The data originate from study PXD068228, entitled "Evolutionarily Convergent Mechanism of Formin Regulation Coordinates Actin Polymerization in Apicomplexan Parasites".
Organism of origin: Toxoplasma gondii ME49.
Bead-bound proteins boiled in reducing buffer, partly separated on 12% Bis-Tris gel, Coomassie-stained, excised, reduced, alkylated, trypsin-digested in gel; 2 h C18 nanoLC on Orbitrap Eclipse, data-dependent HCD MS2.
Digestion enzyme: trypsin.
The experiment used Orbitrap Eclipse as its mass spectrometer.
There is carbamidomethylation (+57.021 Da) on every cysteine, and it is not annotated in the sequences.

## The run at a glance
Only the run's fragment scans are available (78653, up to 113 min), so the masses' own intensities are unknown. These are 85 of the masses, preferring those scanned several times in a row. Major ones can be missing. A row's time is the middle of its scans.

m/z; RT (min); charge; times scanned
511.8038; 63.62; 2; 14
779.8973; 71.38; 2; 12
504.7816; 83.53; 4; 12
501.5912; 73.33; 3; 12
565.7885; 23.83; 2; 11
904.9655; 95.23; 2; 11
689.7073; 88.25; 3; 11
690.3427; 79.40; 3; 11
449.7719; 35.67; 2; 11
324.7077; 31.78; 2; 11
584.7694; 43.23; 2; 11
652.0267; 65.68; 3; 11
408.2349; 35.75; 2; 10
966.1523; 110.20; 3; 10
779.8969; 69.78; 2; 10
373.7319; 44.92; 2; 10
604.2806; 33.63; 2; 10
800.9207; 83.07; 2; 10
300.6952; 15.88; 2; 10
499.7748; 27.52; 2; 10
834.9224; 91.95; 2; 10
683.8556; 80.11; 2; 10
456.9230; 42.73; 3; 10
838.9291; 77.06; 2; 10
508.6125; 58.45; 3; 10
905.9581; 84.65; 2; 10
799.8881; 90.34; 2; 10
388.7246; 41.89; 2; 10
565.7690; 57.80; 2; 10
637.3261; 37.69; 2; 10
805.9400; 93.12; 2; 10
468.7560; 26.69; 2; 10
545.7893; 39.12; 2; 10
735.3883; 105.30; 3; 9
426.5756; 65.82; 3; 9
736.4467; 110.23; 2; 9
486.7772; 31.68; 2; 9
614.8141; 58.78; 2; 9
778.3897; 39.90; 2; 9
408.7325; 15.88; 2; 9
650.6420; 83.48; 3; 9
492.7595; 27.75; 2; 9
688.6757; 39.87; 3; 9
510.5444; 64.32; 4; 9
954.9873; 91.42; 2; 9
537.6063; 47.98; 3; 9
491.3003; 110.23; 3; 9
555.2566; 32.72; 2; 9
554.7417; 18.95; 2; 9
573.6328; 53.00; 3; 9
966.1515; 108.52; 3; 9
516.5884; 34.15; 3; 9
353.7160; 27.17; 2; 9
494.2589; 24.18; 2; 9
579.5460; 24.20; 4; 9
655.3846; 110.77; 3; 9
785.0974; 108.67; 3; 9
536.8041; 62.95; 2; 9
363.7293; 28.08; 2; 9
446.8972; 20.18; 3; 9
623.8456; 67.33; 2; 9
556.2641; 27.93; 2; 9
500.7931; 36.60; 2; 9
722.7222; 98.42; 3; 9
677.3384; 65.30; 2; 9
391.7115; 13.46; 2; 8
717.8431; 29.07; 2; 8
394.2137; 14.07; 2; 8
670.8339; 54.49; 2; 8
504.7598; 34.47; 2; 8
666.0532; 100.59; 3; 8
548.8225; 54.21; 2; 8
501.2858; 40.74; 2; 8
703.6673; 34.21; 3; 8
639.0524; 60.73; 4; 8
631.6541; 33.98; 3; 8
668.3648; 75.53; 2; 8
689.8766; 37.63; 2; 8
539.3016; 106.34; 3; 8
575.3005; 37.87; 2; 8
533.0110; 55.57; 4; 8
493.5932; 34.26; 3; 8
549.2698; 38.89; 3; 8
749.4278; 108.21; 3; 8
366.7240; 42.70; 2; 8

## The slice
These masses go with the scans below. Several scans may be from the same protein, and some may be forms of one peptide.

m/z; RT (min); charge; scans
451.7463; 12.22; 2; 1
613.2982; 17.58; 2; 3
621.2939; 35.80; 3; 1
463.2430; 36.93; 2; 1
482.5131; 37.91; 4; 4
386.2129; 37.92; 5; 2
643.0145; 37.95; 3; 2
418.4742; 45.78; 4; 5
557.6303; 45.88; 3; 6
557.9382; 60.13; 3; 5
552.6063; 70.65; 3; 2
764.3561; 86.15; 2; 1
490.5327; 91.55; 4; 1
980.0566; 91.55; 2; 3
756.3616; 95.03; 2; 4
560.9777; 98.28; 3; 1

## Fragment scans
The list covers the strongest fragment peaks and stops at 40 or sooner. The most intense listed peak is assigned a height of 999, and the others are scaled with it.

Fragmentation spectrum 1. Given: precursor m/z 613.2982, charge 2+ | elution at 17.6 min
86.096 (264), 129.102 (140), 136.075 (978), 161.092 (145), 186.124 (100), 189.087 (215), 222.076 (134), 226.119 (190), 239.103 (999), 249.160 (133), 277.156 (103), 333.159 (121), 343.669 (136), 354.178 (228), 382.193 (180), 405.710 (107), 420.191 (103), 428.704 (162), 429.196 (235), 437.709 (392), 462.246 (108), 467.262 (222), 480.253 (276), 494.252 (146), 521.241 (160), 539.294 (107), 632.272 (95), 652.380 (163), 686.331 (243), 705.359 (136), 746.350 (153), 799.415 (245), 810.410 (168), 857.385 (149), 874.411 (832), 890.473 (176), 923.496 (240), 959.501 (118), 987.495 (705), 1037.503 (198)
Proposed peptides: {"STM[Oxidation]GKPQQIYG": "99%"}
Fragment ions:
86.10	imm L/I
136.08	imm Y
161.09	a_2
186.12	int. GK
189.09	b_2
226.12	int. PQ
239.10	y_2
249.16	int. IY-CO
277.16	int. IY
333.16	int. M[Oxidation]GK
354.18	int. PQQ
428.70	b_8-H2O^2+
429.20	b_8-NH3^2+
437.71	b_8^2+
467.26	int. PQQI
480.25	y_4
494.25	b_9^2+
521.24	b_5
705.36	y_6
746.35	b_7
810.41	b_8-CH4SO
857.39	b_8-NH3
874.41	b_8
890.47	y_8
923.50	b_9-CH4SO
959.50	a_9
987.50	b_9
1037.50	y_9

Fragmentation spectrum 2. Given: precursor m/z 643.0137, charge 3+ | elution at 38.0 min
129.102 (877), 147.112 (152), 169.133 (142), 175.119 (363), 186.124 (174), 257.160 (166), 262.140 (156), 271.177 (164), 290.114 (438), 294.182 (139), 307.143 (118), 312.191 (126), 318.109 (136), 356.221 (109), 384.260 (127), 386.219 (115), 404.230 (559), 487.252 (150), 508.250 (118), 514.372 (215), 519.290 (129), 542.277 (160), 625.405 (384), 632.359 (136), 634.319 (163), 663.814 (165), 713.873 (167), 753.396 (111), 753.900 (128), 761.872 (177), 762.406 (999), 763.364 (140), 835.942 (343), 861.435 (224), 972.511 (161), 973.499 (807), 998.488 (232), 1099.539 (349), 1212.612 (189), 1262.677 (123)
Proposed peptides: {"AGKFPTLITHNDKLEDK": "99%"}
Fragment ions:
129.10	y_1-H2O
147.11	y_1
186.12	int. GK
257.16	b_3
262.14	y_2
294.18	int. PTL-H2O
312.19	int. PTL
386.22	b_4-H2O
404.23	b_4
632.36	y_5
713.87	y_12^2+
753.40	y_13-H2O^2+
753.90	y_13-NH3^2+
762.41	y_13^2+
835.94	y_14^2+
861.44	y_7
998.49	y_8
1099.54	y_9
1212.61	y_10

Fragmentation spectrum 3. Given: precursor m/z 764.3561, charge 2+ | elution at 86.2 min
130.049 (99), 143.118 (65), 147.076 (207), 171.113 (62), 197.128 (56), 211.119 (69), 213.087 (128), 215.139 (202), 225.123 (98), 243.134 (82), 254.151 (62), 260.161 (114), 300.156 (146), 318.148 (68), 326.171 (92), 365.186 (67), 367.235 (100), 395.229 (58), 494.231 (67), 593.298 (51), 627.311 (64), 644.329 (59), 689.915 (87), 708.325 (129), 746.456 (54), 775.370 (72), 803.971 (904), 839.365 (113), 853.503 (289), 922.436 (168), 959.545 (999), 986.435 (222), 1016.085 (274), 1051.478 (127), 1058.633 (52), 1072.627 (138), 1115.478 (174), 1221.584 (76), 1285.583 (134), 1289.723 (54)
Proposed peptides: {"ELGLEFMDVEAM[Oxidation]K": "99%"}
Fragment ions:
215.14	a_2
225.12	b_2-H2O
243.13	b_2
300.16	b_3
365.19	y_3
395.23	b_4-H2O
494.23	y_4
593.30	y_5
644.33	y_6-CH4SO
708.33	y_6
775.37	y_7-CH4SO
839.37	y_7
922.44	y_8-CH4SO
986.44	y_8
1051.48	y_9-CH4SO
1115.48	y_9
1221.58	y_11-CH4SO
1285.58	y_11

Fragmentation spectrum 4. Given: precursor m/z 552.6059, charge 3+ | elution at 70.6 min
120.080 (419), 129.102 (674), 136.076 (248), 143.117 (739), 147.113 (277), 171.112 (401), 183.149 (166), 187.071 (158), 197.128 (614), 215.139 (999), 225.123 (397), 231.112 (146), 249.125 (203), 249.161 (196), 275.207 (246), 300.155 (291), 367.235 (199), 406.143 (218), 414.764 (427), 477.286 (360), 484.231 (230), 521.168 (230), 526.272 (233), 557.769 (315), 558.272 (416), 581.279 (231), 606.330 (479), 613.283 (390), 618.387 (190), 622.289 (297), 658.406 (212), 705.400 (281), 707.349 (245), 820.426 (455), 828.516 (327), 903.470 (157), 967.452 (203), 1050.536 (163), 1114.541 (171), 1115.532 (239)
Compared with scan 3, this peptide measures about 128.10 Da heavier. Recurring here: that scan's b_3. Shifted by that mass: that scan's y_7 to 967.45 (y_8 here), y_8 to 1114.54 (y_9 here).
Proposed peptides: {"ELGLEFM[Oxidation]DVEAMKK": "99%"}
Fragment ions:
120.08	imm F
129.10	y_1-H2O
143.12	int. LG-CO
147.11	y_1
171.11	int. LG
215.14	a_2
225.12	b_2-H2O
275.21	y_2
300.16	b_3
477.29	y_4
484.23	y_8^2+
557.77	y_9^2+
558.27	y_9^2+ iso1
606.33	y_5
613.28	y_10-H2O^2+
622.29	y_10^2+
705.40	y_6
707.35	y_12^2+
820.43	y_7
967.45	y_8
1050.54	y_9-CH4SO
1114.54	y_9
1115.53	b_10-CH4SO

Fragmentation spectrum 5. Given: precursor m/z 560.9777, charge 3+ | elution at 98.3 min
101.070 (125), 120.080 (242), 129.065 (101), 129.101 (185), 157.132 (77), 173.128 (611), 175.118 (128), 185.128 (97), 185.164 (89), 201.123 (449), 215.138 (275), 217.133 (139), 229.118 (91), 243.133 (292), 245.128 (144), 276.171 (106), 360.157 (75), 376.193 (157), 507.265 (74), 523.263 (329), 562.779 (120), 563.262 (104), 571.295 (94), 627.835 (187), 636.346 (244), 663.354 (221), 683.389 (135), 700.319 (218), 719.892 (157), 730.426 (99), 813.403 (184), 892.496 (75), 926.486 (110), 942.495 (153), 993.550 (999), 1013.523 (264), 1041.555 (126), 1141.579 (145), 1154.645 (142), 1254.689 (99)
Proposed peptides: {"LEIALQSLLHCLDR": "99%"}
Fragment ions:
101.07	imm Q
175.12	y_1
215.14	a_2
243.13	b_2
507.27	y_8^2+
562.78	y_9-NH3^2+
563.26	y_4
571.30	y_9^2+
627.84	y_10^2+
663.35	y_11^2+
700.32	y_5
719.89	y_12^2+
813.40	y_6
926.49	y_7
1013.52	y_8
1141.58	y_9

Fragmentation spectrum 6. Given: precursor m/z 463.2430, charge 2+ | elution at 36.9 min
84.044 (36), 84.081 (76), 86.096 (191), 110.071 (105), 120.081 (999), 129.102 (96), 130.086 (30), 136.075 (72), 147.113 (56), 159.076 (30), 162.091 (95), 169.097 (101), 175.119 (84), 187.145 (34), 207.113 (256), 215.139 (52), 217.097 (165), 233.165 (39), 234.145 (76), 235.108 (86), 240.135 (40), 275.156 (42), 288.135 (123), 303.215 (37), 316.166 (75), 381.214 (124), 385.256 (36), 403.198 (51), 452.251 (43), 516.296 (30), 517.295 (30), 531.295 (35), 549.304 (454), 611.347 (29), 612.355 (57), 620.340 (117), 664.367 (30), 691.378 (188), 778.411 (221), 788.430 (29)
Proposed peptides: {"FSAAPAFSK": "99%"}
Fragment ions:
84.08	imm K-NH3
120.08	imm F
129.10	y_1-H2O
130.09	y_1-NH3
147.11	y_1
159.08	int. SA
169.10	int. AP
207.11	a_2
217.10	b_2-H2O
234.15	y_2
235.11	b_2
240.14	int. AAP
275.16	y_5^2+
288.14	b_3-H2O
316.17	int. PAF
381.21	y_3
403.20	int. PAFS
452.25	y_4
531.30	y_5-H2O
549.30	y_5
620.34	y_6
691.38	y_7
778.41	y_8

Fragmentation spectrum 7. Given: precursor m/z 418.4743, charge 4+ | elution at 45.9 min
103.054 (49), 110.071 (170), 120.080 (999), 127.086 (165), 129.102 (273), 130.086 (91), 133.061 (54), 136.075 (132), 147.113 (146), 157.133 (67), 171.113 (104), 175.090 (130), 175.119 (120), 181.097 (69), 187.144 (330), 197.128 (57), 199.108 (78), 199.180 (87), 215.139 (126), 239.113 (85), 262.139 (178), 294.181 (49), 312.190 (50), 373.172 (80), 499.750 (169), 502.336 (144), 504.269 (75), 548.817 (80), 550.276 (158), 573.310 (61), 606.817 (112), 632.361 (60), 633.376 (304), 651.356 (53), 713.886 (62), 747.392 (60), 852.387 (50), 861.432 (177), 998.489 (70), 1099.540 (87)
Relative to scan 2, the neutral mass is about 256.15 Da lighter. Recurring here: that scan's y_1, y_2, y_5, y_7, y_8, y_9 and y_12^2+.
Proposed peptides: {"FPTLITHNDKLEDK": "99%"}
Fragment ions:
110.07	imm H
120.08	imm F
129.10	y_1-H2O
130.09	y_1-NH3
147.11	y_1
171.11	int. PT-CO
181.10	int. PT-H2O
187.14	int. TL-CO
197.13	int. TL-H2O
199.11	int. PT
215.14	int. TL
239.11	int. TH
262.14	y_2
294.18	int. PTL-H2O
312.19	int. PTL
373.17	y_3-H2O
499.75	y_8^2+
504.27	y_4
550.28	y_9^2+
606.82	y_10^2+
632.36	y_5
713.89	y_12^2+
747.39	y_6
861.43	y_7
998.49	y_8
1099.54	y_9

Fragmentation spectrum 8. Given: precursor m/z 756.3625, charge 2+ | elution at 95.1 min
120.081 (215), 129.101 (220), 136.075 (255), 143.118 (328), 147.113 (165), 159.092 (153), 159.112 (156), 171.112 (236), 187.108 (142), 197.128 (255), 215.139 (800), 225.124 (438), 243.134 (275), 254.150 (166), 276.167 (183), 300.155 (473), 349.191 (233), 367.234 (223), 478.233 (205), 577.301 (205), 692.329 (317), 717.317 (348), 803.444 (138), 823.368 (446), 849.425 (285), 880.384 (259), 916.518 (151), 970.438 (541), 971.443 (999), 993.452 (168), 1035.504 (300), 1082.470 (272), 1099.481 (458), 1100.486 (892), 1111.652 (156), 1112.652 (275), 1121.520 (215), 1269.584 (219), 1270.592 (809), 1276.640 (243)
Against scan 3, this peptide measures about 15.99 Da lighter. The peaks in common include scan 3's b_2 and b_3. Shifted by that mass: that scan's y_3 to 349.19, y_4 to 478.23, y_5 to 577.30, y_6 to 692.33, y_7 to 823.37.
Proposed peptides: {"ELGLEFMDVEAMK": "99%"}
Fragment ions:
120.08	imm F
129.10	y_1-H2O
143.12	int. LG-CO
147.11	y_1
171.11	int. LG
215.14	a_2
225.12	b_2-H2O
243.13	b_2
300.16	b_3
349.19	y_3
478.23	y_4
577.30	y_5
692.33	y_6
823.37	y_7
970.44	y_8
1099.48	y_9
1269.58	y_11

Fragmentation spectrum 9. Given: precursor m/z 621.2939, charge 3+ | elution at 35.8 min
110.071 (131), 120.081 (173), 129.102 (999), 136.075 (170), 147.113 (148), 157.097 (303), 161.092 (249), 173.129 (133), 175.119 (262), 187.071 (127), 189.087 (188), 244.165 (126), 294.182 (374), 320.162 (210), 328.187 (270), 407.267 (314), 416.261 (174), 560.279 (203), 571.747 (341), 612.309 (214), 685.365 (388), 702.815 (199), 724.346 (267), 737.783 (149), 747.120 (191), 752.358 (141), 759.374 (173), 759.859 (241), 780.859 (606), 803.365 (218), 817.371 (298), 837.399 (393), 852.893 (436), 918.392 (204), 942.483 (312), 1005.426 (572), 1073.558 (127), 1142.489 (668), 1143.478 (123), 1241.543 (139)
Proposed peptides: {"TSLGVYVHSDAGDEQQR": "99%"}
Fragment ions:
110.07	imm H
129.10	int. GV-CO
136.08	imm Y
157.10	int. GV
161.09	a_2
175.12	y_1
187.07	int. DA
189.09	b_2
320.16	int. GVY
560.28	y_4
571.75	y_10^2+
702.82	y_12^2+
780.86	y_14^2+
803.37	y_7
837.40	y_15^2+
918.39	y_8
1005.43	y_9
1142.49	y_10
1241.54	y_11

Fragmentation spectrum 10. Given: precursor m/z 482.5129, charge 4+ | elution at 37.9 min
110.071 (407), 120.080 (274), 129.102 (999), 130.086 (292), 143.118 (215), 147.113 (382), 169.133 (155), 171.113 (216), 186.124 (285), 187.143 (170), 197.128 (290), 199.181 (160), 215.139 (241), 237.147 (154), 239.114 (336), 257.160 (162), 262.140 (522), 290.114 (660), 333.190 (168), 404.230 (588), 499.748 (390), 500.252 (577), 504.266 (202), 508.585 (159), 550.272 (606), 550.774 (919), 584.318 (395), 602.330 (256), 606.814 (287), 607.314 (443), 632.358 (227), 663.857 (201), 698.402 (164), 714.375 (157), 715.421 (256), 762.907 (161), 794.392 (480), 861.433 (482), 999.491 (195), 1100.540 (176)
Same neutral mass as scan 2, in a different charge state and at about the same time. The peaks in common include that scan's b_3, b_4, y_1, y_2, y_5 and y_7.
Proposed peptides: {"AGKFPTLITHNDKLEDK": "99%"}
Fragment ions:
110.07	imm H
120.08	b_3-H2O^2+
129.10	y_1-H2O
130.09	y_1-NH3
147.11	y_1
186.12	int. GK
187.14	int. TL-CO
197.13	int. TL-H2O
215.14	int. TL
239.11	int. TH
257.16	b_3
262.14	y_2
333.19	int. GKF
404.23	b_4
499.75	y_8^2+
504.27	y_4
550.27	y_9^2+
584.32	b_6-H2O
602.33	b_6
606.81	y_10^2+
632.36	y_5
715.42	b_7
861.43	y_7

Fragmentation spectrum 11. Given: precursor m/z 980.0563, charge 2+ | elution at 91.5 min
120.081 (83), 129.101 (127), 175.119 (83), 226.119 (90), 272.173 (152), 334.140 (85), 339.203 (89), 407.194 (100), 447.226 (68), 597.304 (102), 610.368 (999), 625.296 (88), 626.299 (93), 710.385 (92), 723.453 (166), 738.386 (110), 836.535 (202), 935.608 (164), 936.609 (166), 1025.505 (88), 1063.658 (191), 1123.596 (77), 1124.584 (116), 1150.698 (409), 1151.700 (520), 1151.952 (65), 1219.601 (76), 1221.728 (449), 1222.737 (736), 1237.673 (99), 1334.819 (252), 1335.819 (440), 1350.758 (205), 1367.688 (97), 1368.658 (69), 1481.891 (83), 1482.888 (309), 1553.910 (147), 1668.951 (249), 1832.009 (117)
Proposed peptides: {"KYDAFLASQVLIPQIPR": "99%"}
Fragment ions:
120.08	imm F
175.12	y_1
226.12	int. PQ
272.17	y_2
334.14	int. DAF
339.20	int. IPQ
407.19	b_3
447.23	int. DAFL
597.30	a_5
610.37	y_5
625.30	b_5
710.39	a_6
723.45	y_6
738.39	b_6
836.54	y_7
935.61	y_8
936.61	y_8 iso1
1063.66	y_9
1123.60	b_10
1150.70	y_10
1151.70	y_10 iso1
1221.73	y_11
1334.82	y_12
1481.89	y_13

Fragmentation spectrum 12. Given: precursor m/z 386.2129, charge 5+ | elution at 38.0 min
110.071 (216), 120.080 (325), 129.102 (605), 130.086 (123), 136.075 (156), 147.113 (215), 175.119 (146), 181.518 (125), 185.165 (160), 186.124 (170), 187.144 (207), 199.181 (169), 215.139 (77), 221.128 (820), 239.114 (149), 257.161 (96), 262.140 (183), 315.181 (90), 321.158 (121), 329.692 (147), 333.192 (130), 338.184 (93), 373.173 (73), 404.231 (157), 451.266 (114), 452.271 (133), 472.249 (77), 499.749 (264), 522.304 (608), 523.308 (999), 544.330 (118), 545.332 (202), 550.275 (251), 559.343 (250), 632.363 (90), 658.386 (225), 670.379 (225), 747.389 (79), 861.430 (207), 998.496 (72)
The same neutral mass as scan 10, at another charge and at about the same time. The peaks in common include scan 10's b_3, b_4, y_1, y_2, y_5, y_7, y_8^2+ and y_9^2+.
Proposed peptides: {"AGKFPTLITHNDKLEDK": "99%"}
Fragment ions:
110.07	imm H
120.08	b_3-H2O^2+
129.10	y_1-H2O
130.09	y_1-NH3
147.11	y_1
257.16	b_3
262.14	y_2
333.19	int. GKF
373.17	y_3-H2O
404.23	b_4
499.75	y_8^2+
550.28	y_9^2+
632.36	y_5
747.39	y_6
861.43	y_7
998.50	y_8

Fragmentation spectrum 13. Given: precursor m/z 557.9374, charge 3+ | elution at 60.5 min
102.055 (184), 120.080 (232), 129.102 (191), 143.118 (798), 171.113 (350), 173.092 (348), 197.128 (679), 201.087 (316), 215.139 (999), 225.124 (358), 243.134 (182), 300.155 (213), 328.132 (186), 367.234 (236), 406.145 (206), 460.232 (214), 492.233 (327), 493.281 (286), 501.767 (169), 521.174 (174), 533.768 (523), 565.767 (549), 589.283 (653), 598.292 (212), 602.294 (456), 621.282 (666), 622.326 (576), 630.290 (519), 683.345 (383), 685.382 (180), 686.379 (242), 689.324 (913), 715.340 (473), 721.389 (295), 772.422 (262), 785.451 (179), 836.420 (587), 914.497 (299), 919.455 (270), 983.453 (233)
Relative to scan 4, this peptide measures about 15.99 Da heavier. The peaks in common include scan 4's b_3. Shifted by that mass: scan 4's y_4 to 493.28, y_5 to 622.33, y_6 to 721.39, y_7 to 836.42, y_8 to 983.45.
Proposed peptides: {"ELGLEFM[Oxidation]DVEAM[Oxidation]KK": "99%"}
Fragment ions:
102.06	a_1
120.08	imm F
129.10	y_1-H2O
143.12	int. LG-CO
171.11	int. LG
173.09	int. EA-CO
201.09	int. EA
215.14	a_2
225.12	b_2-H2O
243.13	b_2
300.16	b_3
460.23	y_8-CH4SO^2+
492.23	y_8^2+
493.28	y_4
533.77	y_9-CH4SO^2+
565.77	y_9^2+
598.29	y_10-CH4SO^2+
621.28	y_10-H2O^2+
622.33	y_5
630.29	y_10^2+
683.35	y_12-CH4SO^2+
715.34	y_12^2+
721.39	y_6
772.42	y_7-CH4SO
836.42	y_7
919.46	y_8-CH4SO
983.45	y_8

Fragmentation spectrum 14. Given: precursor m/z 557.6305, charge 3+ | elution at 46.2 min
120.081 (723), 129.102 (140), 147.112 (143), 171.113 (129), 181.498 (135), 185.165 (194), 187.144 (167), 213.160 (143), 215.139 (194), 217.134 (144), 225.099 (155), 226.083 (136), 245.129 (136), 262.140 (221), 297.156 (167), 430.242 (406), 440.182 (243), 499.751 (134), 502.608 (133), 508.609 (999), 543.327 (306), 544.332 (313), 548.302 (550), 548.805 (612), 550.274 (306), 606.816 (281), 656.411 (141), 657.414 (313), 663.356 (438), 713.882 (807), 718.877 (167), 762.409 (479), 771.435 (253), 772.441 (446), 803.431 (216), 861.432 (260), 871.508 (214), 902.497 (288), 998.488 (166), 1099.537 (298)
Same neutral mass as scan 7, in a different charge state and at about the same time. Shared peaks include scan 7's y_2, y_7, y_8, y_8^2+, y_9, y_9^2+, y_10^2+ and y_12^2+.
Proposed peptides: {"FPTLITHNDKLEDK": "99%"}
Fragment ions:
120.08	imm F
129.10	y_1-H2O
147.11	y_1
217.13	a_2
245.13	b_2
262.14	y_2
499.75	y_8^2+
508.61	y_13^3+
550.27	y_9^2+
606.82	y_10^2+
663.36	y_11^2+
713.88	y_12^2+
762.41	y_13^2+
861.43	y_7
998.49	y_8
1099.54	y_9
Probably co-isolated: QNVDLLSPAR, charge 2, m/z 556.81; its peaks: y_4 430.24, y_5 543.33, y_6 656.41, y_7 771.44

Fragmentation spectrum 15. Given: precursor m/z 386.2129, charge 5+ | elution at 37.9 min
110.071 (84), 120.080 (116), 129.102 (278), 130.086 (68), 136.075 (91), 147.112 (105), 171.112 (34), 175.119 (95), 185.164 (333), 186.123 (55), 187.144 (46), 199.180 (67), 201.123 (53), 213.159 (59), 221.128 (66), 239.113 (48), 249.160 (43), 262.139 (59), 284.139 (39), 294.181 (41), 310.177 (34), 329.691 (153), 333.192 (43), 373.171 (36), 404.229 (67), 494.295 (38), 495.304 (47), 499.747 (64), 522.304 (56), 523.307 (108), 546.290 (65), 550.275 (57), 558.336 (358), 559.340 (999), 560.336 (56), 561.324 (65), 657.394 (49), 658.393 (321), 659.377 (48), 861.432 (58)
The same precursor as scan 12 and at about the same time. Shared peaks include that scan's b_4, y_1, y_2, y_7, y_8^2+ and y_9^2+.
Proposed peptides: {"AGKFPTLITHNDKLEDK": "90%"}
Fragment ions:
110.07	imm H
120.08	b_3-H2O^2+
129.10	y_1-H2O
130.09	y_1-NH3
147.11	y_1
262.14	y_2
373.17	y_3-H2O
404.23	b_4
499.75	y_8^2+
550.28	y_9^2+
861.43	y_7

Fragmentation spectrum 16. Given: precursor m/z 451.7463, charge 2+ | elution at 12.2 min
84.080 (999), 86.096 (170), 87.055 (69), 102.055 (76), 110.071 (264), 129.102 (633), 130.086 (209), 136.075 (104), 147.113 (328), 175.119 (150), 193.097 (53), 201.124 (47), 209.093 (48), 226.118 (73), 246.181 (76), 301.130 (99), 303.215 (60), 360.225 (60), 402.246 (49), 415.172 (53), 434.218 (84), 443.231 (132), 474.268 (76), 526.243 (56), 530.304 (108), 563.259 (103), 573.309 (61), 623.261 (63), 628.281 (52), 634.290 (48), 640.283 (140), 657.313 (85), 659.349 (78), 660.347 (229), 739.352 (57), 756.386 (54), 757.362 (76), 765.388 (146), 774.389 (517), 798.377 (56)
Proposed peptides: {"KNWNNVK": "99%"}
Fragment ions:
84.08	imm K-NH3
87.06	imm N
129.10	y_1-H2O
130.09	y_1-NH3
147.11	y_1
226.12	b_2-NH3
246.18	y_2
360.23	y_3
415.17	int. NWN
443.23	p-NH3^2+
474.27	y_4
526.24	b_4-NH3
640.28	b_5-NH3
657.31	b_5
660.35	y_5
739.35	b_6-NH3
756.39	b_6
757.36	y_6-NH3
774.39	y_6

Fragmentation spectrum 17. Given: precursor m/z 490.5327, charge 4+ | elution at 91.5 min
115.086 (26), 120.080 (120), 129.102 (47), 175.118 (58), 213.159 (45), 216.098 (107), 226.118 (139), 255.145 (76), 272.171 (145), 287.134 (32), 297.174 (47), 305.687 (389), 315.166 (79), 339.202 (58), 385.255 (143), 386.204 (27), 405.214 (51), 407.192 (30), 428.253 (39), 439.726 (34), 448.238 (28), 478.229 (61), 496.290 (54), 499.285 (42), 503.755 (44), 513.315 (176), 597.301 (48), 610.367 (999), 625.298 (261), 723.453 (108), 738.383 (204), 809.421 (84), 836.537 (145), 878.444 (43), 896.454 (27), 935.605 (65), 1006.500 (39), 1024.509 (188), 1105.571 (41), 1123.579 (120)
Same neutral mass as scan 11, in a different charge state and at about the same time. Recurring here: scan 11's b_6, b_10, y_1, y_2, y_5, y_6, y_7 and y_8.
Proposed peptides: {"KYDAFLASQVLIPQIPR": "99%"}
Fragment ions:
120.08	imm F
175.12	y_1
213.16	int. VL
216.10	int. SQ
226.12	int. PQ
255.15	y_2-NH3
272.17	y_2
287.13	int. ASQ
297.17	y_5-NH3^2+
305.69	y_5^2+
315.17	int. SQV
339.20	int. IPQ
385.26	y_3
386.20	int. ASQV
405.21	b_7^2+
407.19	b_3
428.25	int. SQVL
439.73	b_8-H2O^2+
478.23	b_4
496.29	y_4-NH3
503.76	b_9-H2O^2+
513.32	y_4
597.30	a_5
610.37	y_5
625.30	b_5
723.45	y_6
738.38	b_6
809.42	b_7
836.54	y_7
878.44	b_8-H2O
896.45	b_8
935.61	y_8
1006.50	b_9-H2O
1024.51	b_9
1105.57	b_10-H2O
1123.58	b_10

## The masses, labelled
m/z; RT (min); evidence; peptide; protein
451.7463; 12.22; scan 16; KNWNNVK; RPL10A
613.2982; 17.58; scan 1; STM[Oxidation]GKPQQIYG; RPL10A
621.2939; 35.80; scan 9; TSLGVYVHSDAGDEQQR; Uncharacterized protein (S8G668)
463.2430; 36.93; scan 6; FSAAPAFSK; Uncharacterized protein (S8G668)
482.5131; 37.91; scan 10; AGKFPTLITHNDKLEDK; RPL10A
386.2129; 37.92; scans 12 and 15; AGKFPTLITHNDKLEDK; RPL10A
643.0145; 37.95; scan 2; AGKFPTLITHNDKLEDK; RPL10A
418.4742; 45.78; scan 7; FPTLITHNDKLEDK; RPL10A
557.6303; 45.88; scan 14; FPTLITHNDKLEDK; RPL10A
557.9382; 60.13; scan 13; ELGLEFM[Oxidation]DVEAM[Oxidation]KK; RPL10A
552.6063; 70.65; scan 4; ELGLEFM[Oxidation]DVEAMKK; RPL10A
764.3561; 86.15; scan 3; ELGLEFMDVEAM[Oxidation]K; RPL10A
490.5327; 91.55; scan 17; KYDAFLASQVLIPQIPR; RPL10A
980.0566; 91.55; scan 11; KYDAFLASQVLIPQIPR; RPL10A
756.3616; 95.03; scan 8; ELGLEFMDVEAMK; RPL10A
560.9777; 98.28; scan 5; LEIALQSLLHCLDR; Uncharacterized protein (S8G668)

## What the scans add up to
- Scans 1, 2, 3, 4, 7, 8, 10, 11, 12, 13, 14, 15, 16 and 17: 7 peptides of Ribosomal protein (RPL10A, A0A125YJN7). These scans cover residues 78-91, 105-121, 130-146, 195-201 and 207-217 of its 217 residues.
- Scans 5, 6 and 9: 3 peptides of Uncharacterized protein (TGME49_227060, S8G668). These scans cover residues 42-55, 348-364 and 752-760 of its 1273 residues.